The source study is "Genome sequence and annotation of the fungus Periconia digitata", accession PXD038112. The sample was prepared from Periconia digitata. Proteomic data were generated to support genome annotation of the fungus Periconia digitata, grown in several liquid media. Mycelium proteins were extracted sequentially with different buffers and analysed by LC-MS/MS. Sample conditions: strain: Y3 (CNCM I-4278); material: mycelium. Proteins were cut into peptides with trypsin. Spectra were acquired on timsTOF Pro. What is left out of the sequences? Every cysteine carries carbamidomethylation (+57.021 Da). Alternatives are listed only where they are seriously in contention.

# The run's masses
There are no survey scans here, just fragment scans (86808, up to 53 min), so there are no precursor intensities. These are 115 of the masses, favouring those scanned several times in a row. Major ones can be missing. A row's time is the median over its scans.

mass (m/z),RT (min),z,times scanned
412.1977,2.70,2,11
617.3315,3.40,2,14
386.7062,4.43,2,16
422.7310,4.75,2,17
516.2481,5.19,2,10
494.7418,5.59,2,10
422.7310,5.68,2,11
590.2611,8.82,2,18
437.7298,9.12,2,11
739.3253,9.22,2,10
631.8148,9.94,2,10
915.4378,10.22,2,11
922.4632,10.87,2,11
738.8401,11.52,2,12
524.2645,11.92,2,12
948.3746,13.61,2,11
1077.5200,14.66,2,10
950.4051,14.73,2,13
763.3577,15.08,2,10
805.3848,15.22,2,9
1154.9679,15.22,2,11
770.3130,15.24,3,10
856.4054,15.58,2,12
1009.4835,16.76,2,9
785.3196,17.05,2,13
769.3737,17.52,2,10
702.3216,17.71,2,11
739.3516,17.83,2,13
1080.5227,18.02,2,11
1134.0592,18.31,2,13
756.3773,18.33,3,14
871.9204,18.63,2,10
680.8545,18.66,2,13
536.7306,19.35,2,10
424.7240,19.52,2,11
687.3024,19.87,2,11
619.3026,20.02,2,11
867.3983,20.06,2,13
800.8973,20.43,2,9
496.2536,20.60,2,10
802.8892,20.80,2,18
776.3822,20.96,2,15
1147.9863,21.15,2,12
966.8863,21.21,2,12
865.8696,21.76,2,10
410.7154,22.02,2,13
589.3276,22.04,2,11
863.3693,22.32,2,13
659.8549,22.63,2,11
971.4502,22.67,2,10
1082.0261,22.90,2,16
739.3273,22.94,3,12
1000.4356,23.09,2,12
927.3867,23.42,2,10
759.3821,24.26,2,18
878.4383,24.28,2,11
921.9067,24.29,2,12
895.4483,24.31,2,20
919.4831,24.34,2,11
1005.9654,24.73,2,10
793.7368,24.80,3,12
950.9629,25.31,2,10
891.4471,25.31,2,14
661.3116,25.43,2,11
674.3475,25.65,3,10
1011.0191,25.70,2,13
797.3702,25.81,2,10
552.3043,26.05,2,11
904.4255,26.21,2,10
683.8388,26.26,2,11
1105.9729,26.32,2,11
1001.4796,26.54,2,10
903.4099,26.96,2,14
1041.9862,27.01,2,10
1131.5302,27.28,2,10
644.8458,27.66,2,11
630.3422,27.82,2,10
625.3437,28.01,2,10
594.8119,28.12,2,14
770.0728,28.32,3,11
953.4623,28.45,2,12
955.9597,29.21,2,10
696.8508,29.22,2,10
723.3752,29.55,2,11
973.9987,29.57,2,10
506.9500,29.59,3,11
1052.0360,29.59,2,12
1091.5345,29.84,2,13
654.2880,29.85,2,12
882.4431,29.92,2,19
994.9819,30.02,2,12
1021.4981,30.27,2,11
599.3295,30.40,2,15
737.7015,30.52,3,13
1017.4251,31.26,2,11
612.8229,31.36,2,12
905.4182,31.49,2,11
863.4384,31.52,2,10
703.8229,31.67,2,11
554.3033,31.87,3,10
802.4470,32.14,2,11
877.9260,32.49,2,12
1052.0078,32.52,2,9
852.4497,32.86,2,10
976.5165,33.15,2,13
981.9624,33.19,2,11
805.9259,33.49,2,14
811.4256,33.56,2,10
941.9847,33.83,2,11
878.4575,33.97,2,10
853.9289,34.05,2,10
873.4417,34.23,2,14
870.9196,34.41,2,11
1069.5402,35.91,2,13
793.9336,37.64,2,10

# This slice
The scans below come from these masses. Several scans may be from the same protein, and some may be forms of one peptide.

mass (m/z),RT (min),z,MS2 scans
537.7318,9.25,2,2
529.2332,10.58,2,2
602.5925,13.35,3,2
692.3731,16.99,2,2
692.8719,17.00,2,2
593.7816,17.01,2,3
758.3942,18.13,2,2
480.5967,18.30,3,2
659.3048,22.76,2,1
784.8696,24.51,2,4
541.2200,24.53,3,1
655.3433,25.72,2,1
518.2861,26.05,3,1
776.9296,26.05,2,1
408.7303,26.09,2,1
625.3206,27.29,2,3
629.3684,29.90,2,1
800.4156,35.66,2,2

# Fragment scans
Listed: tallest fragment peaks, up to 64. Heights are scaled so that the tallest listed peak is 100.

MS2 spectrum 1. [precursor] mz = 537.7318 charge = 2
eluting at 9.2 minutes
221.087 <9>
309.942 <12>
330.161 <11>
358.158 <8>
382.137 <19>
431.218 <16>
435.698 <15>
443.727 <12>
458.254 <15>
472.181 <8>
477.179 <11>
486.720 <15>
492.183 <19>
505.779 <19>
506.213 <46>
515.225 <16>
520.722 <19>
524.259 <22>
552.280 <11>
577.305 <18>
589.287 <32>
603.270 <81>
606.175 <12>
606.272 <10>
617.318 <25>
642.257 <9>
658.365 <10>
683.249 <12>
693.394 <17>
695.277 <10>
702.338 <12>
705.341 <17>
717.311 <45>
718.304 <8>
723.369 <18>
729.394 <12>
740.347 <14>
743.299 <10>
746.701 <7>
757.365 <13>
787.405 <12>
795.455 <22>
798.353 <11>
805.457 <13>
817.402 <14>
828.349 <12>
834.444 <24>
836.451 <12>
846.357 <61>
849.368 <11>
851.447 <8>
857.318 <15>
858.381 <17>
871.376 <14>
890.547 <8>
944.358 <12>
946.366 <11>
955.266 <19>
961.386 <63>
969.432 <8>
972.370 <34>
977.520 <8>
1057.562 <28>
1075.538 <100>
First choice: LDENPDTDR
Reliability: firm
Peak assignments:
221.087 <9> unassigned
309.942 <12> unassigned
330.161 <11> a3
358.158 <8> b3
382.137 <19> unassigned
431.218 <16> unassigned
435.698 <15> unassigned
443.727 <12> unassigned
458.254 <15> unassigned
472.181 <8> y8-H2O^2
477.179 <11> unassigned
486.720 <15> unassigned
492.183 <19> unassigned
505.779 <19> unassigned
506.213 <46> y4
515.225 <16> unassigned
520.722 <19> unassigned
524.259 <22> unassigned
552.280 <11> unassigned
577.305 <18> unassigned
589.287 <32> unassigned
603.270 <81> y5
606.175 <12> unassigned
606.272 <10> unassigned
617.318 <25> unassigned
642.257 <9> unassigned
658.365 <10> unassigned
683.249 <12> unassigned
693.394 <17> unassigned
695.277 <10> unassigned
702.338 <12> unassigned
705.341 <17> unassigned
717.311 <45> y6
718.304 <8> unassigned
723.369 <18> unassigned
729.394 <12> unassigned
740.347 <14> unassigned
743.299 <10> unassigned
746.701 <7> unassigned
757.365 <13> unassigned
787.405 <12> unassigned
795.455 <22> unassigned
798.353 <11> unassigned
805.457 <13> unassigned
817.402 <14> unassigned
828.349 <12> y7-H2O
834.444 <24> unassigned
836.451 <12> unassigned
846.357 <61> y7
849.368 <11> unassigned
851.447 <8> unassigned
857.318 <15> unassigned
858.381 <17> unassigned
871.376 <14> unassigned
890.547 <8> unassigned
944.358 <12> y8-NH3
946.366 <11> unassigned
955.266 <19> unassigned
961.386 <63> y8
969.432 <8> unassigned
972.370 <34> unassigned
977.520 <8> unassigned
1057.562 <28> unassigned
1075.538 <100> unassigned

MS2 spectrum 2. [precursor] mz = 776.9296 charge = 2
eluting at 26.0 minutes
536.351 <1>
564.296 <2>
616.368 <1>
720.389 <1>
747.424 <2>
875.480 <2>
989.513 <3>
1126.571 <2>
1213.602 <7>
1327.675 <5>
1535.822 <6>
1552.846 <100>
First choice: LLISHNQMGTIIGR
Reliability: good
Peak assignments:
536.351 <1> unassigned
564.296 <2> unassigned
616.368 <1> y6
720.389 <1> y13^2
747.424 <2> unassigned
875.480 <2> unassigned
989.513 <3> y9
1126.571 <2> y10
1213.602 <7> y11
1327.675 <5> unassigned
1535.822 <6> unassigned
1552.846 <100> p

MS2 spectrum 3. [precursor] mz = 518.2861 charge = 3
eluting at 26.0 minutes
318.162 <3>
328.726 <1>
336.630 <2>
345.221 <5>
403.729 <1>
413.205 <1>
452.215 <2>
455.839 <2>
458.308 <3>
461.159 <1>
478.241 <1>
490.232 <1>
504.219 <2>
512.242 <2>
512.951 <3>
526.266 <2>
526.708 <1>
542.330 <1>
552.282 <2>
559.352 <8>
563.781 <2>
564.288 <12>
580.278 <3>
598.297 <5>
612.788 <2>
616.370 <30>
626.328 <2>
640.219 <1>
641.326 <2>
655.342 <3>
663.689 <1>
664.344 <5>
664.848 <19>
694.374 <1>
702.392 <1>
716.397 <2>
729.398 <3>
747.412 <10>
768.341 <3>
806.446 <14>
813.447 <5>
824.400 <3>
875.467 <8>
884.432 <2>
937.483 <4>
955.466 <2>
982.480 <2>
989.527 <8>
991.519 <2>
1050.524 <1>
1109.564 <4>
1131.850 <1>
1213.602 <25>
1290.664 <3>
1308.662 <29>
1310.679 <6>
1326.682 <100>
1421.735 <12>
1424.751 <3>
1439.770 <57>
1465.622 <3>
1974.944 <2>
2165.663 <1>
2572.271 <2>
The same neutral mass as scan 2, in a different charge state and at about the same time. Shared peaks include that scan's y6, y9 and y11.
First choice: LLISHNQMGTIIGR
Reliability: firm
Peak assignments:
318.162 <3> unassigned
328.726 <1> unassigned
336.630 <2> unassigned
345.221 <5> y3
403.729 <1> b7^2
413.205 <1> unassigned
452.215 <2> unassigned
455.839 <2> unassigned
458.308 <3> y4
461.159 <1> unassigned
478.241 <1> unassigned
490.232 <1> unassigned
504.219 <2> unassigned
512.242 <2> unassigned
512.951 <3> unassigned
526.266 <2> unassigned
526.708 <1> unassigned
542.330 <1> y5-NH3
552.282 <2> unassigned
559.352 <8> y5
563.781 <2> y10^2
564.288 <12> unassigned
580.278 <3> unassigned
598.297 <5> y11-H2O^2
612.788 <2> unassigned
616.370 <30> y6
626.328 <2> unassigned
640.219 <1> unassigned
641.326 <2> unassigned
655.342 <3> y12-NH3^2
663.689 <1> unassigned
664.344 <5> unassigned
664.848 <19> unassigned
694.374 <1> unassigned
702.392 <1> unassigned
716.397 <2> unassigned
729.398 <3> y7-H2O
747.412 <10> y7
768.341 <3> unassigned
806.446 <14> b7
813.447 <5> unassigned
824.400 <3> unassigned
875.467 <8> y8
884.432 <2> unassigned
937.483 <4> b8
955.466 <2> unassigned
982.480 <2> unassigned
989.527 <8> y9
991.519 <2> unassigned
1050.524 <1> unassigned
1109.564 <4> unassigned
1131.850 <1> unassigned
1213.602 <25> y11
1290.664 <3> unassigned
1308.662 <29> y12-H2O
1310.679 <6> unassigned
1326.682 <100> y12
1421.735 <12> y13-H2O
1424.751 <3> unassigned
1439.770 <57> y13
1465.622 <3> unassigned
1974.944 <2> unassigned
2165.663 <1> unassigned
2572.271 <2> unassigned

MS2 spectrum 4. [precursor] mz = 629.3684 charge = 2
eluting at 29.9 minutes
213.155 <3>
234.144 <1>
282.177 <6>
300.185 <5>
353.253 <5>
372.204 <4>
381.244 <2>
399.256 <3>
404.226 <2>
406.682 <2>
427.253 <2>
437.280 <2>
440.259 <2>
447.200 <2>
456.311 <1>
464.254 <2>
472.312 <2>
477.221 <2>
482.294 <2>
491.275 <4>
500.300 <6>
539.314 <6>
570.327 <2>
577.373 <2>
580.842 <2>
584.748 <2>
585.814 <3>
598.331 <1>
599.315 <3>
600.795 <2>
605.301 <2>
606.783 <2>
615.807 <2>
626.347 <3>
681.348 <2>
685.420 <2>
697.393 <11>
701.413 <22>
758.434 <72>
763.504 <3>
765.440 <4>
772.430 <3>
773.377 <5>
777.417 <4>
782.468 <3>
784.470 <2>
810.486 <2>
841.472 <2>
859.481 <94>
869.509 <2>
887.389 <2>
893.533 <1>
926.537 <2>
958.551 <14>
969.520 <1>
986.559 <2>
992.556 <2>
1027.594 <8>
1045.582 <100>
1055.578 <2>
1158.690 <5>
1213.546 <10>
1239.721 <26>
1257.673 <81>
First choice: VLSVTGPLSGISK
Reliability: firm
Peak assignments:
213.155 <3> b2
234.144 <1> y2
282.177 <6> b3-H2O
300.185 <5> b3
353.253 <5> unassigned
372.204 <4> unassigned
381.244 <2> b4-H2O
399.256 <3> b4
404.226 <2> unassigned
406.682 <2> unassigned
427.253 <2> unassigned
437.280 <2> unassigned
440.259 <2> unassigned
447.200 <2> unassigned
456.311 <1> unassigned
464.254 <2> unassigned
472.312 <2> a5
477.221 <2> unassigned
482.294 <2> b5-H2O
491.275 <4> y5
500.300 <6> b5
539.314 <6> b6-H2O
570.327 <2> unassigned
577.373 <2> unassigned
580.842 <2> unassigned
584.748 <2> unassigned
585.814 <3> unassigned
598.331 <1> unassigned
599.315 <3> unassigned
600.795 <2> unassigned
605.301 <2> unassigned
606.783 <2> unassigned
615.807 <2> unassigned
626.347 <3> unassigned
681.348 <2> unassigned
685.420 <2> unassigned
697.393 <11> unassigned
701.413 <22> y7
758.434 <72> y8
763.504 <3> unassigned
765.440 <4> unassigned
772.430 <3> unassigned
773.377 <5> unassigned
777.417 <4> unassigned
782.468 <3> unassigned
784.470 <2> unassigned
810.486 <2> unassigned
841.472 <2> y9-H2O
859.481 <94> y9
869.509 <2> unassigned
887.389 <2> unassigned
893.533 <1> unassigned
926.537 <2> unassigned
958.551 <14> y10
969.520 <1> unassigned
986.559 <2> unassigned
992.556 <2> unassigned
1027.594 <8> unassigned
1045.582 <100> y11
1055.578 <2> unassigned
1158.690 <5> unassigned
1213.546 <10> unassigned
1239.721 <26> unassigned
1257.673 <81> unassigned

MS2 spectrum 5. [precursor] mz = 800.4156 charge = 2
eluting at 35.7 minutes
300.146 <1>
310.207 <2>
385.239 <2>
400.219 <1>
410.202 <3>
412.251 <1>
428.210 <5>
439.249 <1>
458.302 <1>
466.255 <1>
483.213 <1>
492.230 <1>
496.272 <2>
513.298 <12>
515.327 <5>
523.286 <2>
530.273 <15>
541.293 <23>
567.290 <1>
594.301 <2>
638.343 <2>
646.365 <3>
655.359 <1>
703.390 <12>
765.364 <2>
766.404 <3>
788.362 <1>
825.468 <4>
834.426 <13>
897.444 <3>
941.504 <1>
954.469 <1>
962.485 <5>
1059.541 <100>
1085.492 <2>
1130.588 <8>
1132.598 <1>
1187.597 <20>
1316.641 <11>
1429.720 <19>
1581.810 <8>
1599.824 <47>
First choice: GLLEGAPQMGMGGLIR
Reliability: firm
Peak assignments:
300.146 <1> unassigned
310.207 <2> unassigned
385.239 <2> unassigned
400.219 <1> unassigned
410.202 <3> unassigned
412.251 <1> unassigned
428.210 <5> unassigned
439.249 <1> unassigned
458.302 <1> y4
466.255 <1> unassigned
483.213 <1> unassigned
492.230 <1> unassigned
496.272 <2> unassigned
513.298 <12> a6
515.327 <5> y5
523.286 <2> b6-H2O
530.273 <15> y10^2
541.293 <23> b6
567.290 <1> unassigned
594.301 <2> y12^2
638.343 <2> b7
646.365 <3> y6
655.359 <1> unassigned
703.390 <12> y7
765.364 <2> unassigned
766.404 <3> b8
788.362 <1> unassigned
825.468 <4> unassigned
834.426 <13> y8
897.444 <3> b9
941.504 <1> unassigned
954.469 <1> b10
962.485 <5> y9
1059.541 <100> y10
1085.492 <2> b11
1130.588 <8> y11
1132.598 <1> unassigned
1187.597 <20> y12
1316.641 <11> y13
1429.720 <19> y14
1581.810 <8> unassigned
1599.824 <47> p

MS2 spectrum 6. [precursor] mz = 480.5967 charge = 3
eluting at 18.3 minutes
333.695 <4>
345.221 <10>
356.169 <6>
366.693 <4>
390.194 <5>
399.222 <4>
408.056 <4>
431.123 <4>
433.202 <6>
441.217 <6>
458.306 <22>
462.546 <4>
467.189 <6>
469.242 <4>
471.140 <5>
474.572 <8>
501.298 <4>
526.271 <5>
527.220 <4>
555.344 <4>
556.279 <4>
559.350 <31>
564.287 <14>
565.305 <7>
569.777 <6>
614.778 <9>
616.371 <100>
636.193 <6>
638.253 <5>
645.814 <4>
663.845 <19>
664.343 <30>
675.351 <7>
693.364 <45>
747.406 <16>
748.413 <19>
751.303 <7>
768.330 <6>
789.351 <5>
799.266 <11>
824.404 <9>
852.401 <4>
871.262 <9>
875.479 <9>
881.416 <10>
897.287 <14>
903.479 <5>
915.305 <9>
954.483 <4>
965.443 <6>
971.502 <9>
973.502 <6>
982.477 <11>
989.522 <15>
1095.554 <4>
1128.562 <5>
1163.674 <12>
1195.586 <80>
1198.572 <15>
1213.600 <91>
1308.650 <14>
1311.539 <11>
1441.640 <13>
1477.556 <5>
Compared with scan 3, this peptide measures about 113.07 Da lighter. The peaks in common include that scan's y3, y4, y5, y6, y7, y8, y9 and y11. Shifted by that mass: that scan's b7 to 693.364 (b6 here), b8 to 824.404 (b7 here).
First choice: LISHNQMGTIIGR
Reliability: firm
Peak assignments:
333.695 <4> unassigned
345.221 <10> y3
356.169 <6> unassigned
366.693 <4> unassigned
390.194 <5> unassigned
399.222 <4> unassigned
408.056 <4> unassigned
431.123 <4> unassigned
433.202 <6> unassigned
441.217 <6> b8^2
458.306 <22> y4
462.546 <4> unassigned
467.189 <6> unassigned
469.242 <4> unassigned
471.140 <5> unassigned
474.572 <8> unassigned
501.298 <4> unassigned
526.271 <5> unassigned
527.220 <4> unassigned
555.344 <4> unassigned
556.279 <4> unassigned
559.350 <31> y5
564.287 <14> unassigned
565.305 <7> b5
569.777 <6> unassigned
614.778 <9> unassigned
616.371 <100> y6
636.193 <6> unassigned
638.253 <5> unassigned
645.814 <4> unassigned
663.845 <19> y12^2
664.343 <30> y12^2 iso1
675.351 <7> b6-H2O
693.364 <45> b6
747.406 <16> y7
748.413 <19> unassigned
751.303 <7> unassigned
768.330 <6> unassigned
789.351 <5> unassigned
799.266 <11> unassigned
824.404 <9> b7
852.401 <4> unassigned
871.262 <9> unassigned
875.479 <9> y8
881.416 <10> b8
897.287 <14> unassigned
903.479 <5> unassigned
915.305 <9> unassigned
954.483 <4> unassigned
965.443 <6> b9-NH3
971.502 <9> y9-H2O
973.502 <6> unassigned
982.477 <11> b9
989.522 <15> y9
1095.554 <4> b10
1128.562 <5> unassigned
1163.674 <12> unassigned
1195.586 <80> y11-H2O
1198.572 <15> unassigned
1213.600 <91> y11
1308.650 <14> y12-H2O
1311.539 <11> unassigned
1441.640 <13> unassigned
1477.556 <5> unassigned

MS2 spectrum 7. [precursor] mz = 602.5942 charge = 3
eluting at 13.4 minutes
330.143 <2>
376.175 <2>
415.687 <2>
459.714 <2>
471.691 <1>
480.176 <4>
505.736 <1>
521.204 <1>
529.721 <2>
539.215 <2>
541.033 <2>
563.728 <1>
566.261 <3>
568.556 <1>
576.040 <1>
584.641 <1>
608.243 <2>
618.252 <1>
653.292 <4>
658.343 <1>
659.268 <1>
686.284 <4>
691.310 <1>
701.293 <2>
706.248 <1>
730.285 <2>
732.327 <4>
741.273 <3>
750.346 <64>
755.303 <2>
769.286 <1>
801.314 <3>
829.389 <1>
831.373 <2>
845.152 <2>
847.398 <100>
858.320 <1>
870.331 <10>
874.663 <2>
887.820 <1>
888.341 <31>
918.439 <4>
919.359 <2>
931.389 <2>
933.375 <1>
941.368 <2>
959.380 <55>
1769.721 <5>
First choice: TGHGADFSDAPPSYNNR
Reliability: good
Peak assignments:
330.143 <2> unassigned
376.175 <2> unassigned
415.687 <2> y7-NH3^2
459.714 <2> unassigned
471.691 <1> unassigned
480.176 <4> unassigned
505.736 <1> unassigned
521.204 <1> b6-H2O
529.721 <2> unassigned
539.215 <2> b6
541.033 <2> unassigned
563.728 <1> unassigned
566.261 <3> y4
568.556 <1> unassigned
576.040 <1> unassigned
584.641 <1> unassigned
608.243 <2> unassigned
618.252 <1> unassigned
653.292 <4> y5
658.343 <1> unassigned
659.268 <1> unassigned
686.284 <4> b7
691.310 <1> unassigned
701.293 <2> unassigned
706.248 <1> unassigned
730.285 <2> unassigned
732.327 <4> y6-H2O
741.273 <3> unassigned
750.346 <64> y6
755.303 <2> b8-H2O
769.286 <1> unassigned
801.314 <3> unassigned
829.389 <1> y7-H2O
831.373 <2> unassigned
845.152 <2> unassigned
847.398 <100> y7
858.320 <1> unassigned
870.331 <10> b9-H2O
874.663 <2> unassigned
887.820 <1> unassigned
888.341 <31> b9
918.439 <4> y8
919.359 <2> unassigned
931.389 <2> unassigned
933.375 <1> unassigned
941.368 <2> b10-H2O
959.380 <55> b10
1769.721 <5> unassigned

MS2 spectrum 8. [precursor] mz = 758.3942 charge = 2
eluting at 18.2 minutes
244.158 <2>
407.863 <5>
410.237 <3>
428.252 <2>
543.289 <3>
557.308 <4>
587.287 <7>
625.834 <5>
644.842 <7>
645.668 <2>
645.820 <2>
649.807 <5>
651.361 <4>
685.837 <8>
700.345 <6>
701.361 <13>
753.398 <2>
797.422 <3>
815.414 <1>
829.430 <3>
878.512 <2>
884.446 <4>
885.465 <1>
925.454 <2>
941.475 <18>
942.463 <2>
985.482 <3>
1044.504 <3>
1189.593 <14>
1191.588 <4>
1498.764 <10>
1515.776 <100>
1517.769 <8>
First choice: NLVTFGSQHNGITK
Reliability: good
Peak assignments:
244.158 <2> unassigned
407.863 <5> unassigned
410.237 <3> b4-H2O
428.252 <2> b4
543.289 <3> unassigned
557.308 <4> b5-H2O
587.287 <7> unassigned
625.834 <5> unassigned
644.842 <7> y12^2
645.668 <2> unassigned
645.820 <2> unassigned
649.807 <5> unassigned
651.361 <4> y6-H2O
685.837 <8> unassigned
700.345 <6> unassigned
701.361 <13> b7-H2O
753.398 <2> unassigned
797.422 <3> y7
815.414 <1> unassigned
829.430 <3> b8-H2O
878.512 <2> unassigned
884.446 <4> y8
885.465 <1> unassigned
925.454 <2> unassigned
941.475 <18> y9
942.463 <2> unassigned
985.482 <3> unassigned
1044.504 <3> unassigned
1189.593 <14> y11
1191.588 <4> unassigned
1498.764 <10> unassigned
1515.776 <100> p
1517.769 <8> unassigned

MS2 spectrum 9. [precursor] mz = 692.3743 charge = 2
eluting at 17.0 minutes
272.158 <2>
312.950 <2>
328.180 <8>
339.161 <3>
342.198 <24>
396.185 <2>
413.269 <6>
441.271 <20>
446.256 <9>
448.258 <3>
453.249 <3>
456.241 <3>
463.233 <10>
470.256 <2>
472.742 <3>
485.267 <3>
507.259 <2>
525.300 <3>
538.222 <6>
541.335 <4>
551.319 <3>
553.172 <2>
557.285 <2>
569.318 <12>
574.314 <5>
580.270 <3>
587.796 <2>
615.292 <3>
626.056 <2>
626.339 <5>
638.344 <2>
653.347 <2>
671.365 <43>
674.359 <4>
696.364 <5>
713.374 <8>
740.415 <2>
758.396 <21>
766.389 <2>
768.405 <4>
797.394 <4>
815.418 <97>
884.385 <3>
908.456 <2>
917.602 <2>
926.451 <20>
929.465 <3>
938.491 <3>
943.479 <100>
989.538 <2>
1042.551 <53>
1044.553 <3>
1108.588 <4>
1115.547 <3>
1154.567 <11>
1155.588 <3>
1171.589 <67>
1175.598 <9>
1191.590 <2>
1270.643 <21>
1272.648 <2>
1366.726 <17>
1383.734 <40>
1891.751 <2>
First choice: IVEVQGSPQGIEK
Reliability: firm
Peak assignments:
272.158 <2> unassigned
312.950 <2> unassigned
328.180 <8> unassigned
339.161 <3> unassigned
342.198 <24> b3
396.185 <2> unassigned
413.269 <6> a4
441.271 <20> b4
446.256 <9> y4
448.258 <3> unassigned
453.249 <3> unassigned
456.241 <3> int VEVQ
463.233 <10> y9-H2O^2
470.256 <2> unassigned
472.742 <3> unassigned
485.267 <3> unassigned
507.259 <2> unassigned
525.300 <3> unassigned
538.222 <6> unassigned
541.335 <4> unassigned
551.319 <3> b5-H2O
553.172 <2> unassigned
557.285 <2> y5-NH3
569.318 <12> b5
574.314 <5> y5
580.270 <3> unassigned
587.796 <2> unassigned
615.292 <3> unassigned
626.056 <2> unassigned
626.339 <5> b6
638.344 <2> unassigned
653.347 <2> y6-H2O
671.365 <43> y6
674.359 <4> unassigned
696.364 <5> b7-NH3
713.374 <8> b7
740.415 <2> unassigned
758.396 <21> y7
766.389 <2> unassigned
768.405 <4> unassigned
797.394 <4> y8-H2O
815.418 <97> y8
884.385 <3> unassigned
908.456 <2> unassigned
917.602 <2> unassigned
926.451 <20> y9-NH3
929.465 <3> unassigned
938.491 <3> b9
943.479 <100> y9
989.538 <2> unassigned
1042.551 <53> y10
1044.553 <3> unassigned
1108.588 <4> b11
1115.547 <3> unassigned
1154.567 <11> y11-NH3
1155.588 <3> unassigned
1171.589 <67> y11
1175.598 <9> unassigned
1191.590 <2> unassigned
1270.643 <21> y12
1272.648 <2> unassigned
1366.726 <17> unassigned
1383.734 <40> p
1891.751 <2> unassigned

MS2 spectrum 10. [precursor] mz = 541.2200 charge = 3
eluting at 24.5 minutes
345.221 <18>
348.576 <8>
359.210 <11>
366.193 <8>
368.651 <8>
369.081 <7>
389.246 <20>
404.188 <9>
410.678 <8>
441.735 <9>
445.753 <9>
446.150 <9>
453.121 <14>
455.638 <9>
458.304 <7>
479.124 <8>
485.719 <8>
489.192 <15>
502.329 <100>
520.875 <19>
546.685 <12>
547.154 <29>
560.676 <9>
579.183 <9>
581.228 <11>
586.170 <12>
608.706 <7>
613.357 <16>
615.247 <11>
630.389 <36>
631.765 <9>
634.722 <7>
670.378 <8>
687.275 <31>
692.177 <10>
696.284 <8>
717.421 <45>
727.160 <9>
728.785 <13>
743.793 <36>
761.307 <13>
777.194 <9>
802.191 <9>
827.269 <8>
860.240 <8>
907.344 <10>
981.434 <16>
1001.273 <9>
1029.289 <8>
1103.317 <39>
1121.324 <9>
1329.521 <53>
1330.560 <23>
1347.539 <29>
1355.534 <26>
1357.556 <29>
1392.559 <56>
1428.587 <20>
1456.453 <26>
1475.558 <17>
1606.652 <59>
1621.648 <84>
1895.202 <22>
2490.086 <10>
First choice: TEEEYAESQLTLR + an iron(III) ion in place of three protons (+52.911 Da) (site open)
Reliability: good
Peak assignments:
345.221 <18> unassigned
348.576 <8> unassigned
359.210 <11> y6^2
366.193 <8> unassigned
368.651 <8> unassigned
369.081 <7> unassigned
389.246 <20> y3
404.188 <9> unassigned
410.678 <8> unassigned
441.735 <9> unassigned
445.753 <9> unassigned
446.150 <9> unassigned
453.121 <14> unassigned
455.638 <9> unassigned
458.304 <7> unassigned
479.124 <8> unassigned
485.719 <8> y8^2
489.192 <15> b4
502.329 <100> y4
520.875 <19> unassigned
546.685 <12> unassigned
547.154 <29> unassigned
560.676 <9> unassigned
579.183 <9> unassigned
581.228 <11> unassigned
586.170 <12> unassigned
608.706 <7> unassigned
613.357 <16> y5-NH3
615.247 <11> unassigned
630.389 <36> y5
631.765 <9> y10^2
634.722 <7> unassigned
670.378 <8> unassigned
687.275 <31> y11-H2O^2
692.177 <10> unassigned
696.284 <8> y11^2
717.421 <45> y6
727.160 <9> unassigned
728.785 <13> unassigned
743.793 <36> unassigned
761.307 <13> unassigned
777.194 <9> unassigned
802.191 <9> unassigned
827.269 <8> unassigned
860.240 <8> unassigned
907.344 <10> unassigned
981.434 <16> unassigned
1001.273 <9> unassigned
1029.289 <8> unassigned
1103.317 <39> b9-NH3
1121.324 <9> unassigned
1329.521 <53> unassigned
1330.560 <23> unassigned
1347.539 <29> unassigned
1355.534 <26> unassigned
1357.556 <29> unassigned
1392.559 <56> unassigned
1428.587 <20> unassigned
1456.453 <26> unassigned
1475.558 <17> unassigned
1606.652 <59> unassigned
1621.648 <84> p
1895.202 <22> unassigned
2490.086 <10> unassigned

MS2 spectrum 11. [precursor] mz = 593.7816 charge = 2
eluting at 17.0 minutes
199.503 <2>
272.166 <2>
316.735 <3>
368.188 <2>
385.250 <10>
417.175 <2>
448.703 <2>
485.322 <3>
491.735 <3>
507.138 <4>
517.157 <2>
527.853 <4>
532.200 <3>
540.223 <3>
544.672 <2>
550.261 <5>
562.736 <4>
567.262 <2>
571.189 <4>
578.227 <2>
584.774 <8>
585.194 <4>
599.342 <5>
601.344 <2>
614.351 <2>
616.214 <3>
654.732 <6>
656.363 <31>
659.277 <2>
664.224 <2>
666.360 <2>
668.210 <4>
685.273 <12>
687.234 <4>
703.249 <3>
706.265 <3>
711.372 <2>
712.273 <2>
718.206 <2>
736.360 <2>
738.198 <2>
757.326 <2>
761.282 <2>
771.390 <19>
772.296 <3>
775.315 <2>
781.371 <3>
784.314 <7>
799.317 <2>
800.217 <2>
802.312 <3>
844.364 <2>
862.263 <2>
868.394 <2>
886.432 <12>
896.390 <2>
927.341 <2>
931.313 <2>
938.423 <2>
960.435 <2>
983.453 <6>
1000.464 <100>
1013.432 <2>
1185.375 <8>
First choice: SVNDDGDVIPR
Reliability: firm
Peak assignments:
199.503 <2> unassigned
272.166 <2> y2
316.735 <3> unassigned
368.188 <2> unassigned
385.250 <10> y3
417.175 <2> unassigned
448.703 <2> unassigned
485.322 <3> unassigned
491.735 <3> y9-H2O^2
507.138 <4> unassigned
517.157 <2> unassigned
527.853 <4> unassigned
532.200 <3> unassigned
540.223 <3> unassigned
544.672 <2> unassigned
550.261 <5> y10^2
562.736 <4> unassigned
567.262 <2> unassigned
571.189 <4> b6-NH3
578.227 <2> unassigned
584.774 <8> p-H2O^2
585.194 <4> unassigned
599.342 <5> y5
601.344 <2> unassigned
614.351 <2> unassigned
616.214 <3> unassigned
654.732 <6> unassigned
656.363 <31> y6
659.277 <2> unassigned
664.224 <2> unassigned
666.360 <2> unassigned
668.210 <4> unassigned
685.273 <12> unassigned
687.234 <4> unassigned
703.249 <3> b7
706.265 <3> unassigned
711.372 <2> unassigned
712.273 <2> unassigned
718.206 <2> unassigned
736.360 <2> unassigned
738.198 <2> unassigned
757.326 <2> unassigned
761.282 <2> unassigned
771.390 <19> y7
772.296 <3> unassigned
775.315 <2> unassigned
781.371 <3> unassigned
784.314 <7> b8-H2O
799.317 <2> unassigned
800.217 <2> unassigned
802.312 <3> b8
844.364 <2> unassigned
862.263 <2> unassigned
868.394 <2> y8-H2O
886.432 <12> y8
896.390 <2> unassigned
927.341 <2> unassigned
931.313 <2> unassigned
938.423 <2> unassigned
960.435 <2> unassigned
983.453 <6> unassigned
1000.464 <100> y9
1013.432 <2> unassigned
1185.375 <8> unassigned

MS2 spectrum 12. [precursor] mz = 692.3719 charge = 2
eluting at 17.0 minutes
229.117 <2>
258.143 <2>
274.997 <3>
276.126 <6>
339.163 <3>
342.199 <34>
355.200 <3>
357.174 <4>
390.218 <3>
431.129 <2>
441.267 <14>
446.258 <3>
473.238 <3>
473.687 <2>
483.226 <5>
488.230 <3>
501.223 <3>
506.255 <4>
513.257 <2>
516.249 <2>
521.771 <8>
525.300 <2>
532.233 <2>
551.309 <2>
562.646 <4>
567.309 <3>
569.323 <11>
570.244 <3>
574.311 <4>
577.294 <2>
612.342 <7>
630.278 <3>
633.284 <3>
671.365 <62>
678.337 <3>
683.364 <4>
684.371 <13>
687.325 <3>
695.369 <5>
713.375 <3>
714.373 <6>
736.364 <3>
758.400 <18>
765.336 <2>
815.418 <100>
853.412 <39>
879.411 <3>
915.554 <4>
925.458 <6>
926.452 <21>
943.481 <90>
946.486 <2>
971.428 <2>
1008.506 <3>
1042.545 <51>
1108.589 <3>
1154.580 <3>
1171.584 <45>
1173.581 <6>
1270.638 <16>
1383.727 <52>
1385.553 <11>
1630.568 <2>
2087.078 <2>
Same precursor as scan 9 and at about the same time. Shared peaks include scan 9's y4, y5, y6, y7, y8, y9, y10 and y11.
First choice: IVEVQGSPQGIEK
Reliability: firm
Peak assignments:
229.117 <2> int VE
258.143 <2> y2-H2O
274.997 <3> unassigned
276.126 <6> unassigned
339.163 <3> int EVQ-H2O
342.199 <34> b3
355.200 <3> unassigned
357.174 <4> int EVQ
390.218 <3> unassigned
431.129 <2> unassigned
441.267 <14> b4
446.258 <3> y4
473.238 <3> unassigned
473.687 <2> unassigned
483.226 <5> unassigned
488.230 <3> unassigned
501.223 <3> unassigned
506.255 <4> unassigned
513.257 <2> y10-NH3^2
516.249 <2> unassigned
521.771 <8> y10^2
525.300 <2> unassigned
532.233 <2> unassigned
551.309 <2> b5-H2O
562.646 <4> unassigned
567.309 <3> unassigned
569.323 <11> b5
570.244 <3> unassigned
574.311 <4> y5
577.294 <2> y11-H2O^2
612.342 <7> unassigned
630.278 <3> unassigned
633.284 <3> unassigned
671.365 <62> y6
678.337 <3> unassigned
683.364 <4> p-H2O^2
684.371 <13> unassigned
687.325 <3> unassigned
695.369 <5> b7-H2O
713.375 <3> b7
714.373 <6> unassigned
736.364 <3> unassigned
758.400 <18> y7
765.336 <2> unassigned
815.418 <100> y8
853.412 <39> unassigned
879.411 <3> unassigned
915.554 <4> unassigned
925.458 <6> y9-H2O
926.452 <21> y9-NH3
943.481 <90> y9
946.486 <2> unassigned
971.428 <2> unassigned
1008.506 <3> unassigned
1042.545 <51> y10
1108.589 <3> b11
1154.580 <3> unassigned
1171.584 <45> y11
1173.581 <6> unassigned
1270.638 <16> unassigned
1383.727 <52> p
1385.553 <11> unassigned
1630.568 <2> unassigned
2087.078 <2> unassigned

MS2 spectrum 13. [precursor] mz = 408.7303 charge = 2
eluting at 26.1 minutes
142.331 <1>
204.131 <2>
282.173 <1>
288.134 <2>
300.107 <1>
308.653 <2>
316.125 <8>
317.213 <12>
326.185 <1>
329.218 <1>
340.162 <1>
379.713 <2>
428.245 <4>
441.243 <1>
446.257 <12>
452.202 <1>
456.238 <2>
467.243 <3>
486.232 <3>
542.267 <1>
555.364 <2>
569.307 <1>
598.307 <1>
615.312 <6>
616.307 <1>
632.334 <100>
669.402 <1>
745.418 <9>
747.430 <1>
First choice: AIWEIGK
Reliability: firm
Peak assignments:
142.331 <1> unassigned
204.131 <2> y2
282.173 <1> unassigned
288.134 <2> int WE-CO
300.107 <1> unassigned
308.653 <2> unassigned
316.125 <8> int WE
317.213 <12> y3
326.185 <1> unassigned
329.218 <1> unassigned
340.162 <1> unassigned
379.713 <2> unassigned
428.245 <4> y4-H2O
441.243 <1> unassigned
446.257 <12> y4
452.202 <1> unassigned
456.238 <2> unassigned
467.243 <3> unassigned
486.232 <3> int WEIG
542.267 <1> unassigned
555.364 <2> unassigned
569.307 <1> unassigned
598.307 <1> unassigned
615.312 <6> y5-NH3
616.307 <1> unassigned
632.334 <100> y5
669.402 <1> unassigned
745.418 <9> y6
747.430 <1> unassigned

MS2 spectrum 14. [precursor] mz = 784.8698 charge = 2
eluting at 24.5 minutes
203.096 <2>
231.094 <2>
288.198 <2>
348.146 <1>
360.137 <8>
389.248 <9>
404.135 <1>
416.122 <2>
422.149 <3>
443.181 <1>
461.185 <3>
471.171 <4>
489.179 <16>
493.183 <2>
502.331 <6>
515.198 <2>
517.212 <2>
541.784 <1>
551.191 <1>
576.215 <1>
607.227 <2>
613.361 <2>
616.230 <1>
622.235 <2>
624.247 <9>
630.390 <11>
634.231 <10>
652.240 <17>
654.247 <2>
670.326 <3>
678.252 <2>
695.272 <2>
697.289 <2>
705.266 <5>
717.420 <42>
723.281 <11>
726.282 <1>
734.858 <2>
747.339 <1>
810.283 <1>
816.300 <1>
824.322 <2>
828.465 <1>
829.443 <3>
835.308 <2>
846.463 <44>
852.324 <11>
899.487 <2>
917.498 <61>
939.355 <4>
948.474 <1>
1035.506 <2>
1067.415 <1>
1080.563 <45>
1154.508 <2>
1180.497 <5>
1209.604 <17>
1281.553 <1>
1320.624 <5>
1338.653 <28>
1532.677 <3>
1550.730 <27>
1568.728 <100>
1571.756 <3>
Relative to scan 10, the neutral mass is about 52.91 Da lighter. The peaks in common include scan 10's y3, y4, y5 and y6.
First choice: TEEEYAESQLTLR
Reliability: firm
Peak assignments:
203.096 <2> unassigned
231.094 <2> b2
288.198 <2> y2
348.146 <1> unassigned
360.137 <8> b3
389.248 <9> y3
404.135 <1> unassigned
416.122 <2> unassigned
422.149 <3> unassigned
443.181 <1> unassigned
461.185 <3> a4
471.171 <4> b4-H2O
489.179 <16> b4
493.183 <2> unassigned
502.331 <6> y4
515.198 <2> unassigned
517.212 <2> unassigned
541.784 <1> unassigned
551.191 <1> int EEEY
576.215 <1> unassigned
607.227 <2> unassigned
613.361 <2> y5-NH3
616.230 <1> unassigned
622.235 <2> unassigned
624.247 <9> a5
630.390 <11> y5
634.231 <10> b5-H2O
652.240 <17> b5
654.247 <2> unassigned
670.326 <3> unassigned
678.252 <2> unassigned
695.272 <2> unassigned
697.289 <2> unassigned
705.266 <5> b6-H2O
717.420 <42> y6
723.281 <11> b6
726.282 <1> unassigned
734.858 <2> unassigned
747.339 <1> unassigned
810.283 <1> unassigned
816.300 <1> unassigned
824.322 <2> a7
828.465 <1> y7-H2O
829.443 <3> y7-NH3
835.308 <2> unassigned
846.463 <44> y7
852.324 <11> b7
899.487 <2> y8-H2O
917.498 <61> y8
939.355 <4> b8
948.474 <1> unassigned
1035.506 <2> unassigned
1067.415 <1> b9
1080.563 <45> y9
1154.508 <2> unassigned
1180.497 <5> b10
1209.604 <17> y10
1281.553 <1> b11
1320.624 <5> y11-H2O
1338.653 <28> y11
1532.677 <3> unassigned
1550.730 <27> unassigned
1568.728 <100> p
1571.756 <3> unassigned

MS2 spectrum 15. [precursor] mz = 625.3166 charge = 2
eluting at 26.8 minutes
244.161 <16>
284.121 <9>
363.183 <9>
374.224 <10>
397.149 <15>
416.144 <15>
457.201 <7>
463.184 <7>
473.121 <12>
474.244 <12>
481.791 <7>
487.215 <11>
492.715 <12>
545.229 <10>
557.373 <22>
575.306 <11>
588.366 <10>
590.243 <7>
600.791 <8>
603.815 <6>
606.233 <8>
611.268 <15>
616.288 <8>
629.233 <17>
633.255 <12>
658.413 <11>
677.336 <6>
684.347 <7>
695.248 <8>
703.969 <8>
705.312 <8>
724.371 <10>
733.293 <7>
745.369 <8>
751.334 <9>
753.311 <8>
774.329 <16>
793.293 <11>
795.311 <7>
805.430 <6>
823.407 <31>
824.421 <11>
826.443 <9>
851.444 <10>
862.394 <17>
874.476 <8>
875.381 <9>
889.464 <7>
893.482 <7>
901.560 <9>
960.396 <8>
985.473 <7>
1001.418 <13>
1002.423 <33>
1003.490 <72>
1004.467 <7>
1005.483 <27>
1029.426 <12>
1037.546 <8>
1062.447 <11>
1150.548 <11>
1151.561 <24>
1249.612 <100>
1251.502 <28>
First choice: VFDDDTTVIPK
Reliability: firm
Peak assignments:
244.161 <16> y2
284.121 <9> unassigned
363.183 <9> unassigned
374.224 <10> unassigned
397.149 <15> unassigned
416.144 <15> unassigned
457.201 <7> unassigned
463.184 <7> unassigned
473.121 <12> unassigned
474.244 <12> unassigned
481.791 <7> unassigned
487.215 <11> unassigned
492.715 <12> unassigned
545.229 <10> unassigned
557.373 <22> y5
575.306 <11> unassigned
588.366 <10> unassigned
590.243 <7> unassigned
600.791 <8> unassigned
603.815 <6> unassigned
606.233 <8> unassigned
611.268 <15> unassigned
616.288 <8> unassigned
629.233 <17> unassigned
633.255 <12> unassigned
658.413 <11> y6
677.336 <6> unassigned
684.347 <7> unassigned
695.248 <8> unassigned
703.969 <8> unassigned
705.312 <8> unassigned
724.371 <10> unassigned
733.293 <7> unassigned
745.369 <8> unassigned
751.334 <9> unassigned
753.311 <8> unassigned
774.329 <16> unassigned
793.293 <11> unassigned
795.311 <7> unassigned
805.430 <6> unassigned
823.407 <31> unassigned
824.421 <11> unassigned
826.443 <9> unassigned
851.444 <10> unassigned
862.394 <17> unassigned
874.476 <8> unassigned
875.381 <9> b8-H2O
889.464 <7> unassigned
893.482 <7> unassigned
901.560 <9> unassigned
960.396 <8> unassigned
985.473 <7> y9-H2O
1001.418 <13> unassigned
1002.423 <33> unassigned
1003.490 <72> y9
1004.467 <7> unassigned
1005.483 <27> unassigned
1029.426 <12> unassigned
1037.546 <8> unassigned
1062.447 <11> unassigned
1150.548 <11> y10
1151.561 <24> unassigned
1249.612 <100> unassigned
1251.502 <28> unassigned

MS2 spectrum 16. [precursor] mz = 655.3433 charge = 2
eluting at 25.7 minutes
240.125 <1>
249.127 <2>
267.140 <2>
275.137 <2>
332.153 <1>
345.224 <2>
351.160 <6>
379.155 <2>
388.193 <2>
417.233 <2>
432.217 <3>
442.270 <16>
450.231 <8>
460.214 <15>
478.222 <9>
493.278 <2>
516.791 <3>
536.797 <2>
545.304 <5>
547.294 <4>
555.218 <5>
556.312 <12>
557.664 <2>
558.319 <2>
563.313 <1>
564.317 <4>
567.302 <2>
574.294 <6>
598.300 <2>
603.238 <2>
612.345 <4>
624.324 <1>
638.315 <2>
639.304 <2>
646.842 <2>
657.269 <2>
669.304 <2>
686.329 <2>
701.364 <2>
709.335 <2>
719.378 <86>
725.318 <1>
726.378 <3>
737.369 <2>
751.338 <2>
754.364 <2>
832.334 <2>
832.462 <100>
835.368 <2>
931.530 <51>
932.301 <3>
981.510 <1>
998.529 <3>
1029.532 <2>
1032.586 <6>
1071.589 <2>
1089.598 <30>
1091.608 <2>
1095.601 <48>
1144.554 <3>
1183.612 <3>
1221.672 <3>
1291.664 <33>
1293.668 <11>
First choice: GYGTVLYNPAVR
Reliability: firm
Peak assignments:
240.125 <1> unassigned
249.127 <2> unassigned
267.140 <2> unassigned
275.137 <2> unassigned
332.153 <1> unassigned
345.224 <2> y3
351.160 <6> unassigned
379.155 <2> b4
388.193 <2> unassigned
417.233 <2> unassigned
432.217 <3> unassigned
442.270 <16> y4
450.231 <8> a5
460.214 <15> b5-H2O
478.222 <9> b5
493.278 <2> unassigned
516.791 <3> y9^2
536.797 <2> y10-NH3^2
545.304 <5> y10^2
547.294 <4> unassigned
555.218 <5> unassigned
556.312 <12> y5
557.664 <2> unassigned
558.319 <2> unassigned
563.313 <1> unassigned
564.317 <4> unassigned
567.302 <2> unassigned
574.294 <6> unassigned
598.300 <2> unassigned
603.238 <2> unassigned
612.345 <4> unassigned
624.324 <1> unassigned
638.315 <2> unassigned
639.304 <2> unassigned
646.842 <2> p-NH3^2
657.269 <2> unassigned
669.304 <2> unassigned
686.329 <2> unassigned
701.364 <2> unassigned
709.335 <2> unassigned
719.378 <86> y6
725.318 <1> unassigned
726.378 <3> a7
737.369 <2> unassigned
751.338 <2> unassigned
754.364 <2> b7
832.334 <2> unassigned
832.462 <100> y7
835.368 <2> unassigned
931.530 <51> y8
932.301 <3> unassigned
981.510 <1> unassigned
998.529 <3> unassigned
1029.532 <2> unassigned
1032.586 <6> y9
1071.589 <2> y10-H2O
1089.598 <30> y10
1091.608 <2> unassigned
1095.601 <48> unassigned
1144.554 <3> unassigned
1183.612 <3> unassigned
1221.672 <3> unassigned
1291.664 <33> unassigned
1293.668 <11> unassigned

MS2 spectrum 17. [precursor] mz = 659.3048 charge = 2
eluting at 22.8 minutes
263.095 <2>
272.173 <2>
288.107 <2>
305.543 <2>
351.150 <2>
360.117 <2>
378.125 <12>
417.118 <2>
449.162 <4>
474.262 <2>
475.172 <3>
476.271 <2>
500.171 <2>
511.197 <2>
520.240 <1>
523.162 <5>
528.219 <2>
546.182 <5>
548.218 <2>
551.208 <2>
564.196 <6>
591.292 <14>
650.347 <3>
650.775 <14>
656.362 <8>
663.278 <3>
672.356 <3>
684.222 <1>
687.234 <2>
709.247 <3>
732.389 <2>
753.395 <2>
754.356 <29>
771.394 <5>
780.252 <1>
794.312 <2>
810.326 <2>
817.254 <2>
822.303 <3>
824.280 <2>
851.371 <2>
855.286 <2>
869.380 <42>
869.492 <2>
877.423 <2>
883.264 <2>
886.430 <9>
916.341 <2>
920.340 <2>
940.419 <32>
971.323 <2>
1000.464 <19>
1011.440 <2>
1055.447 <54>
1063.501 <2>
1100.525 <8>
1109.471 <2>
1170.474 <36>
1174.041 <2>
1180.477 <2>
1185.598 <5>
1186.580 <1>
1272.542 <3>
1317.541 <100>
Compared with scan 11, this peptide measures about 131.05 Da heavier. Recurring here: that scan's y2, y6, y7, y8 and y9.
First choice: MSVNDDGDVIPR
Reliability: good
Peak assignments:
263.095 <2> unassigned
272.173 <2> y2
288.107 <2> unassigned
305.543 <2> unassigned
351.150 <2> unassigned
360.117 <2> unassigned
378.125 <12> unassigned
417.118 <2> unassigned
449.162 <4> unassigned
474.262 <2> unassigned
475.172 <3> unassigned
476.271 <2> unassigned
500.171 <2> unassigned
511.197 <2> unassigned
520.240 <1> unassigned
523.162 <5> unassigned
528.219 <2> unassigned
546.182 <5> unassigned
548.218 <2> unassigned
551.208 <2> unassigned
564.196 <6> unassigned
591.292 <14> unassigned
650.347 <3> unassigned
650.775 <14> unassigned
656.362 <8> y6
663.278 <3> unassigned
672.356 <3> unassigned
684.222 <1> unassigned
687.234 <2> unassigned
709.247 <3> unassigned
732.389 <2> unassigned
753.395 <2> y7-H2O
754.356 <29> unassigned
771.394 <5> y7
780.252 <1> unassigned
794.312 <2> unassigned
810.326 <2> unassigned
817.254 <2> b8-NH3
822.303 <3> unassigned
824.280 <2> unassigned
851.371 <2> unassigned
855.286 <2> unassigned
869.380 <42> unassigned
869.492 <2> unassigned
877.423 <2> unassigned
883.264 <2> unassigned
886.430 <9> y8
916.341 <2> b9-NH3
920.340 <2> unassigned
940.419 <32> unassigned
971.323 <2> unassigned
1000.464 <19> y9
1011.440 <2> unassigned
1055.447 <54> unassigned
1063.501 <2> unassigned
1100.525 <8> unassigned
1109.471 <2> unassigned
1170.474 <36> unassigned
1174.041 <2> unassigned
1180.477 <2> unassigned
1185.598 <5> unassigned
1186.580 <1> y11
1272.542 <3> unassigned
1317.541 <100> unassigned

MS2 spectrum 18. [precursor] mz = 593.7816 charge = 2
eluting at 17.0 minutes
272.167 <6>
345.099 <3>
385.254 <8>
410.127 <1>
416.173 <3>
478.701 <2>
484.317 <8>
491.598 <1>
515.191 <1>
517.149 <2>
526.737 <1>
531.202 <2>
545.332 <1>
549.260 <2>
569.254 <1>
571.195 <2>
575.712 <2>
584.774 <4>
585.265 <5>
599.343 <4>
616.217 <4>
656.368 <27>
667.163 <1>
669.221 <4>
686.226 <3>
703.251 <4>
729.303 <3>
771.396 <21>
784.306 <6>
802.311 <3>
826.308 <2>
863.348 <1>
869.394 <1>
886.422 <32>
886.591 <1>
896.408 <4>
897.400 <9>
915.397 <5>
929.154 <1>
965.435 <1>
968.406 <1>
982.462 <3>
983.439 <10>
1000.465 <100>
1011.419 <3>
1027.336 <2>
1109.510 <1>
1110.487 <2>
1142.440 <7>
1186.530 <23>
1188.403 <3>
Same precursor as scan 11 and at about the same time. Shared peaks include scan 11's b8, y2, y3, y5, y6, y7, y8 and y9.
First choice: SVNDDGDVIPR
Reliability: firm
Peak assignments:
272.167 <6> y2
345.099 <3> int NDD
385.254 <8> y3
410.127 <1> unassigned
416.173 <3> b4
478.701 <2> unassigned
484.317 <8> y4
491.598 <1> unassigned
515.191 <1> unassigned
517.149 <2> unassigned
526.737 <1> unassigned
531.202 <2> b5
545.332 <1> unassigned
549.260 <2> unassigned
569.254 <1> unassigned
571.195 <2> b6-NH3
575.712 <2> unassigned
584.774 <4> p-H2O^2
585.265 <5> p-NH3^2
599.343 <4> y5
616.217 <4> unassigned
656.368 <27> y6
667.163 <1> unassigned
669.221 <4> unassigned
686.226 <3> b7-NH3
703.251 <4> b7
729.303 <3> unassigned
771.396 <21> y7
784.306 <6> b8-H2O
802.311 <3> b8
826.308 <2> unassigned
863.348 <1> unassigned
869.394 <1> y8-NH3
886.422 <32> y8
886.591 <1> unassigned
896.408 <4> unassigned
897.400 <9> b9-H2O
915.397 <5> b9
929.154 <1> unassigned
965.435 <1> unassigned
968.406 <1> unassigned
982.462 <3> y9-H2O
983.439 <10> y9-NH3
1000.465 <100> y9
1011.419 <3> unassigned
1027.336 <2> unassigned
1109.510 <1> unassigned
1110.487 <2> unassigned
1142.440 <7> unassigned
1186.530 <23> unassigned
1188.403 <3> unassigned

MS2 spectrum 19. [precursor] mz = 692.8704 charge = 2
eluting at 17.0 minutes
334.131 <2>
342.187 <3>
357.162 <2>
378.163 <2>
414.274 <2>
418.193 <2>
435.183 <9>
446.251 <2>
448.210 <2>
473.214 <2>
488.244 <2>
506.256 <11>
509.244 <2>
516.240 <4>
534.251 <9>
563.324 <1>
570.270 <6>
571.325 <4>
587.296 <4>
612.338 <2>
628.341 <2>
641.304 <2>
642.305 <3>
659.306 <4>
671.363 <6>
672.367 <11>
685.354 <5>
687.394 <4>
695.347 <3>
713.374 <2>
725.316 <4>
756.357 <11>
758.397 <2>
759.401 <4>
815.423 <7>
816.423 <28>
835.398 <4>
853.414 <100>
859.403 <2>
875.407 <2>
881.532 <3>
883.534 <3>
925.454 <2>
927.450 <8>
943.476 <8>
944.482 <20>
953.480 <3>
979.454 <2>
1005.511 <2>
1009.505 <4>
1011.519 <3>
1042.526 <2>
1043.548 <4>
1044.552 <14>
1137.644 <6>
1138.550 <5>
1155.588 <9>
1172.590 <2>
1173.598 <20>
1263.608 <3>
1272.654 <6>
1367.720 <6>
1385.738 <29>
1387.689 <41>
Relative to scan 9, this peptide measures about 0.99 Da heavier. Shifted by that mass: scan 9's y6 to 672.367, y7 to 759.401, y8 to 816.423, y9 to 944.482, y10 to 1043.548.
First choice: IVEVQGSPQ(deam)GIEK
Reliability: tentative
Peak assignments:
334.131 <2> unassigned
342.187 <3> unassigned
357.162 <2> unassigned
378.163 <2> unassigned
414.274 <2> unassigned
418.193 <2> unassigned
435.183 <9> unassigned
446.251 <2> unassigned
448.210 <2> unassigned
473.214 <2> unassigned
488.244 <2> unassigned
506.256 <11> unassigned
509.244 <2> unassigned
516.240 <4> unassigned
534.251 <9> unassigned
563.324 <1> unassigned
570.270 <6> unassigned
571.325 <4> unassigned
587.296 <4> unassigned
612.338 <2> unassigned
628.341 <2> unassigned
641.304 <2> unassigned
642.305 <3> unassigned
659.306 <4> unassigned
671.363 <6> unassigned
672.367 <11> y6
685.354 <5> unassigned
687.394 <4> unassigned
695.347 <3> unassigned
713.374 <2> unassigned
725.316 <4> unassigned
756.357 <11> unassigned
758.397 <2> unassigned
759.401 <4> y7
815.423 <7> unassigned
816.423 <28> y8
835.398 <4> unassigned
853.414 <100> unassigned
859.403 <2> unassigned
875.407 <2> unassigned
881.532 <3> unassigned
883.534 <3> unassigned
925.454 <2> unassigned
927.450 <8> y9-NH3
943.476 <8> unassigned
944.482 <20> y9
953.480 <3> unassigned
979.454 <2> unassigned
1005.511 <2> unassigned
1009.505 <4> unassigned
1011.519 <3> unassigned
1042.526 <2> unassigned
1043.548 <4> y10
1044.552 <14> unassigned
1137.644 <6> unassigned
1138.550 <5> unassigned
1155.588 <9> unassigned
1172.590 <2> y11
1173.598 <20> unassigned
1263.608 <3> unassigned
1272.654 <6> unassigned
1367.720 <6> unassigned
1385.738 <29> unassigned
1387.689 <41> unassigned

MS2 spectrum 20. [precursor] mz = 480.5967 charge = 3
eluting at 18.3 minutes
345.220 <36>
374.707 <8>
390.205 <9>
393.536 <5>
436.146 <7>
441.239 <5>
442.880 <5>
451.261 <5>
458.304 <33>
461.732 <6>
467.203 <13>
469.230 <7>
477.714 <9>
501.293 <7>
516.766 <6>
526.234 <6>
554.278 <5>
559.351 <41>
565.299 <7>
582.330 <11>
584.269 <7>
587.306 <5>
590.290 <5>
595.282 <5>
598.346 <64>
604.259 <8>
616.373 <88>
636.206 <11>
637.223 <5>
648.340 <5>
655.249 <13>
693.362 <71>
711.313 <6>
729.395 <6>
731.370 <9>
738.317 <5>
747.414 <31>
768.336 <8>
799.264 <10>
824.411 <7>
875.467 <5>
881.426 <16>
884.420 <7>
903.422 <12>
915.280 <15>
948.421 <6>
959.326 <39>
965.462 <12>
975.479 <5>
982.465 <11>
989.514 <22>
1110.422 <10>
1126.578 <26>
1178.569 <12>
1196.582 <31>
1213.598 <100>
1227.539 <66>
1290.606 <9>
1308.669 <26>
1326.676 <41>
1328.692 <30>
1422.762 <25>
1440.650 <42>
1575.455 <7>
The same precursor as scan 6 and at about the same time. Recurring here: scan 6's y3, y4, y5, y6, y7, y8, y9 and y11.
First choice: LISHNQMGTIIGR
Reliability: firm
Peak assignments:
345.220 <36> y3
374.707 <8> unassigned
390.205 <9> unassigned
393.536 <5> unassigned
436.146 <7> unassigned
441.239 <5> unassigned
442.880 <5> unassigned
451.261 <5> b4
458.304 <33> y4
461.732 <6> unassigned
467.203 <13> unassigned
469.230 <7> unassigned
477.714 <9> unassigned
501.293 <7> unassigned
516.766 <6> unassigned
526.234 <6> unassigned
554.278 <5> unassigned
559.351 <41> y5
565.299 <7> b5
582.330 <11> unassigned
584.269 <7> unassigned
587.306 <5> unassigned
590.290 <5> unassigned
595.282 <5> unassigned
598.346 <64> unassigned
604.259 <8> unassigned
616.373 <88> y6
636.206 <11> unassigned
637.223 <5> unassigned
648.340 <5> unassigned
655.249 <13> unassigned
693.362 <71> b6
711.313 <6> unassigned
729.395 <6> y7-H2O
731.370 <9> unassigned
738.317 <5> unassigned
747.414 <31> y7
768.336 <8> unassigned
799.264 <10> unassigned
824.411 <7> b7
875.467 <5> y8
881.426 <16> b8
884.420 <7> unassigned
903.422 <12> unassigned
915.280 <15> unassigned
948.421 <6> unassigned
959.326 <39> unassigned
965.462 <12> unassigned
975.479 <5> unassigned
982.465 <11> b9
989.514 <22> y9
1110.422 <10> unassigned
1126.578 <26> y10
1178.569 <12> unassigned
1196.582 <31> y11-NH3
1213.598 <100> y11
1227.539 <66> unassigned
1290.606 <9> unassigned
1308.669 <26> y12-H2O
1326.676 <41> y12
1328.692 <30> unassigned
1422.762 <25> unassigned
1440.650 <42> unassigned
1575.455 <7> unassigned

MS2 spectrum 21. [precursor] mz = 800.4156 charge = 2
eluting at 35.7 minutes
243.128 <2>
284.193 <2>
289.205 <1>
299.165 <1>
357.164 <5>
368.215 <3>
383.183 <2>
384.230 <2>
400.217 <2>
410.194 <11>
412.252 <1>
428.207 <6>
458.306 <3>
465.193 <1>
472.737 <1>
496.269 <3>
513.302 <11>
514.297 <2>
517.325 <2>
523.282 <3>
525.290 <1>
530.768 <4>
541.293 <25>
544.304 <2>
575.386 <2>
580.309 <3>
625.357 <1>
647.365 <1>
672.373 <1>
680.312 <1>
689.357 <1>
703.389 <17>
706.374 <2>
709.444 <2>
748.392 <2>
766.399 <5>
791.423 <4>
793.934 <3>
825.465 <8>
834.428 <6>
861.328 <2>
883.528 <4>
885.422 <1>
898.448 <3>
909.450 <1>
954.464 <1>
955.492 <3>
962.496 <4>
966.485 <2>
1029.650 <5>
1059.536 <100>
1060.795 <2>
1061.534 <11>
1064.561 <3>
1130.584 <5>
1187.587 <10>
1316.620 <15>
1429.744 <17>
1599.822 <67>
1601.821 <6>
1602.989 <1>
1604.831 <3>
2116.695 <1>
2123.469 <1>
Same precursor as scan 5 and at about the same time. The peaks in common include scan 5's y7, y8, y9, y10, y11, y12, y13 and y14.
First choice: GLLEGAPQMGMGGLIR
Reliability: firm
Peak assignments:
243.128 <2> unassigned
284.193 <2> b3
289.205 <1> unassigned
299.165 <1> unassigned
357.164 <5> unassigned
368.215 <3> unassigned
383.183 <2> unassigned
384.230 <2> unassigned
400.217 <2> unassigned
410.194 <11> unassigned
412.252 <1> unassigned
428.207 <6> unassigned
458.306 <3> y4
465.193 <1> unassigned
472.737 <1> unassigned
496.269 <3> unassigned
513.302 <11> a6
514.297 <2> unassigned
517.325 <2> unassigned
523.282 <3> b6-H2O
525.290 <1> unassigned
530.768 <4> unassigned
541.293 <25> b6
544.304 <2> unassigned
575.386 <2> unassigned
580.309 <3> unassigned
625.357 <1> unassigned
647.365 <1> unassigned
672.373 <1> unassigned
680.312 <1> unassigned
689.357 <1> unassigned
703.389 <17> y7
706.374 <2> y14-H2O^2
709.444 <2> unassigned
748.392 <2> b8-H2O
766.399 <5> b8
791.423 <4> p-H2O^2
793.934 <3> unassigned
825.465 <8> unassigned
834.428 <6> y8
861.328 <2> unassigned
883.528 <4> unassigned
885.422 <1> unassigned
898.448 <3> unassigned
909.450 <1> unassigned
954.464 <1> b10
955.492 <3> unassigned
962.496 <4> y9
966.485 <2> unassigned
1029.650 <5> unassigned
1059.536 <100> y10
1060.795 <2> unassigned
1061.534 <11> unassigned
1064.561 <3> unassigned
1130.584 <5> y11
1187.587 <10> y12
1316.620 <15> y13
1429.744 <17> y14
1599.822 <67> p
1601.821 <6> unassigned
1602.989 <1> unassigned
1604.831 <3> unassigned
2116.695 <1> unassigned
2123.469 <1> unassigned

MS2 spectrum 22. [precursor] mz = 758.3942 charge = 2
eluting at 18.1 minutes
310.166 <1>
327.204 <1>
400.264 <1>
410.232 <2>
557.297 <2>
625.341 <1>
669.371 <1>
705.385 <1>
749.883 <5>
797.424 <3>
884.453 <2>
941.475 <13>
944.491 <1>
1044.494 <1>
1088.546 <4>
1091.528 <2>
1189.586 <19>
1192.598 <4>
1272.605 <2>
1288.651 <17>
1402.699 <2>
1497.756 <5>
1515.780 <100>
The same precursor as scan 8 and at about the same time. The peaks in common include that scan's y7, y8, y9 and y11.
First choice: NLVTFGSQHNGITK
Reliability: firm
Peak assignments:
310.166 <1> unassigned
327.204 <1> b3
400.264 <1> unassigned
410.232 <2> b4-H2O
557.297 <2> unassigned
625.341 <1> unassigned
669.371 <1> y6
705.385 <1> unassigned
749.883 <5> p-NH3^2
797.424 <3> y7
884.453 <2> y8
941.475 <13> y9
944.491 <1> unassigned
1044.494 <1> unassigned
1088.546 <4> y10
1091.528 <2> unassigned
1189.586 <19> y11
1192.598 <4> unassigned
1272.605 <2> unassigned
1288.651 <17> y12
1402.699 <2> unassigned
1497.756 <5> unassigned
1515.780 <100> p

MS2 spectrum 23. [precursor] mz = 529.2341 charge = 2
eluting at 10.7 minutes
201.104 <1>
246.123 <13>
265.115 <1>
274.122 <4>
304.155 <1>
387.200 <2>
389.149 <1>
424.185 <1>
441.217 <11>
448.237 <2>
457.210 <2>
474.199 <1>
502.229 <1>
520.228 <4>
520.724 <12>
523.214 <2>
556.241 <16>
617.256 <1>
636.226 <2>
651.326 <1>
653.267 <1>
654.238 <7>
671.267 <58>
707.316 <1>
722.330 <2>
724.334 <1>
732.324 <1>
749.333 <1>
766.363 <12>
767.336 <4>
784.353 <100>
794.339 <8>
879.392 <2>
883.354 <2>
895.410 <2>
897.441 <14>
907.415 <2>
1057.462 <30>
First choice: CLIDDHER
Reliability: firm
Peak assignments:
201.104 <1> unassigned
246.123 <13> a2
265.115 <1> unassigned
274.122 <4> b2
304.155 <1> y2
387.200 <2> b3
389.149 <1> unassigned
424.185 <1> y3-NH3
441.217 <11> y3
448.237 <2> unassigned
457.210 <2> unassigned
474.199 <1> unassigned
502.229 <1> b4
520.228 <4> p-H2O^2
520.724 <12> p-NH3^2
523.214 <2> unassigned
556.241 <16> y4
617.256 <1> b5
636.226 <2> unassigned
651.326 <1> unassigned
653.267 <1> y5-H2O
654.238 <7> y5-NH3
671.267 <58> y5
707.316 <1> unassigned
722.330 <2> unassigned
724.334 <1> unassigned
732.324 <1> unassigned
749.333 <1> unassigned
766.363 <12> unassigned
767.336 <4> y6-NH3
784.353 <100> y6
794.339 <8> unassigned
879.392 <2> unassigned
883.354 <2> b7
895.410 <2> unassigned
897.441 <14> y7
907.415 <2> unassigned
1057.462 <30> p

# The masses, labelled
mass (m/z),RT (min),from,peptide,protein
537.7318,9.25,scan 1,LDENPDTDR,Palmitoyl-protein thioesterase 1 (A0A9W4XSK2)
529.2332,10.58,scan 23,CLIDDHER,K Homology domain-containing protein (A0A9W4UE15)
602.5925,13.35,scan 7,TGHGADFSDAPPSYNNR,K Homology domain-containing protein (A0A9W4UE15)
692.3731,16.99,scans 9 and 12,IVEVQGSPQGIEK,K Homology domain-containing protein (A0A9W4UE15)
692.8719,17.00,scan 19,IVEVQGSPQ(deam)GIEK (uncertain),"K Homology domain-containing protein (A0A9W4UE15), if the peptide is right"
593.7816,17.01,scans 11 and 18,SVNDDGDVIPR,K Homology domain-containing protein (A0A9W4UE15)
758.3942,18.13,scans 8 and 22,NLVTFGSQHNGITK,Palmitoyl-protein thioesterase 1 (A0A9W4XSK2)
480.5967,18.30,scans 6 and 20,LISHNQMGTIIGR,K Homology domain-containing protein (A0A9W4UE15)
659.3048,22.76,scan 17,MSVNDDGDVIPR,K Homology domain-containing protein (A0A9W4UE15)
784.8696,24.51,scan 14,TEEEYAESQLTLR,K Homology domain-containing protein (A0A9W4UE15)
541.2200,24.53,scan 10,"TEEEYAESQLTLR plus an iron(III) ion in place of three protons (+52.911 Da), site not determined",K Homology domain-containing protein (A0A9W4UE15)
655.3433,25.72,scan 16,GYGTVLYNPAVR,K Homology domain-containing protein (A0A9W4UE15)
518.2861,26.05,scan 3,LLISHNQMGTIIGR,K Homology domain-containing protein (A0A9W4UE15)
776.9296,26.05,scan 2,LLISHNQMGTIIGR,K Homology domain-containing protein (A0A9W4UE15)
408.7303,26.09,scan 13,AIWEIGK,K Homology domain-containing protein (A0A9W4UE15)
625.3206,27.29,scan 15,VFDDDTTVIPK,Palmitoyl-protein thioesterase 1 (A0A9W4XSK2)
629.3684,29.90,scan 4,VLSVTGPLSGISK,K Homology domain-containing protein (A0A9W4UE15)
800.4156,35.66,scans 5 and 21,GLLEGAPQMGMGGLIR,K Homology domain-containing protein (A0A9W4UE15)

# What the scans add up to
- Scans 1, 8, 15 and 22: 3 peptides of Palmitoyl-protein thioesterase 1 (PDIGIT_LOCUS4275, A0A9W4XSK2). These scans cover residues 60-68, 125-138 and 224-234 of its 331 residues.
- Scans 2, 3, 4, 5, 6, 7, 9, 10, 11, 12, 13, 14, 16, 17, 18, 20, 21 and 23: 12 peptides of K Homology domain-containing protein (PDIGIT_LOCUS6228, A0A9W4UE15). These scans cover residues 157-181, 224-236, 244-259, 268-281, 311-350 and 382-398 of its 501 residues. Scan 19 may belong here too.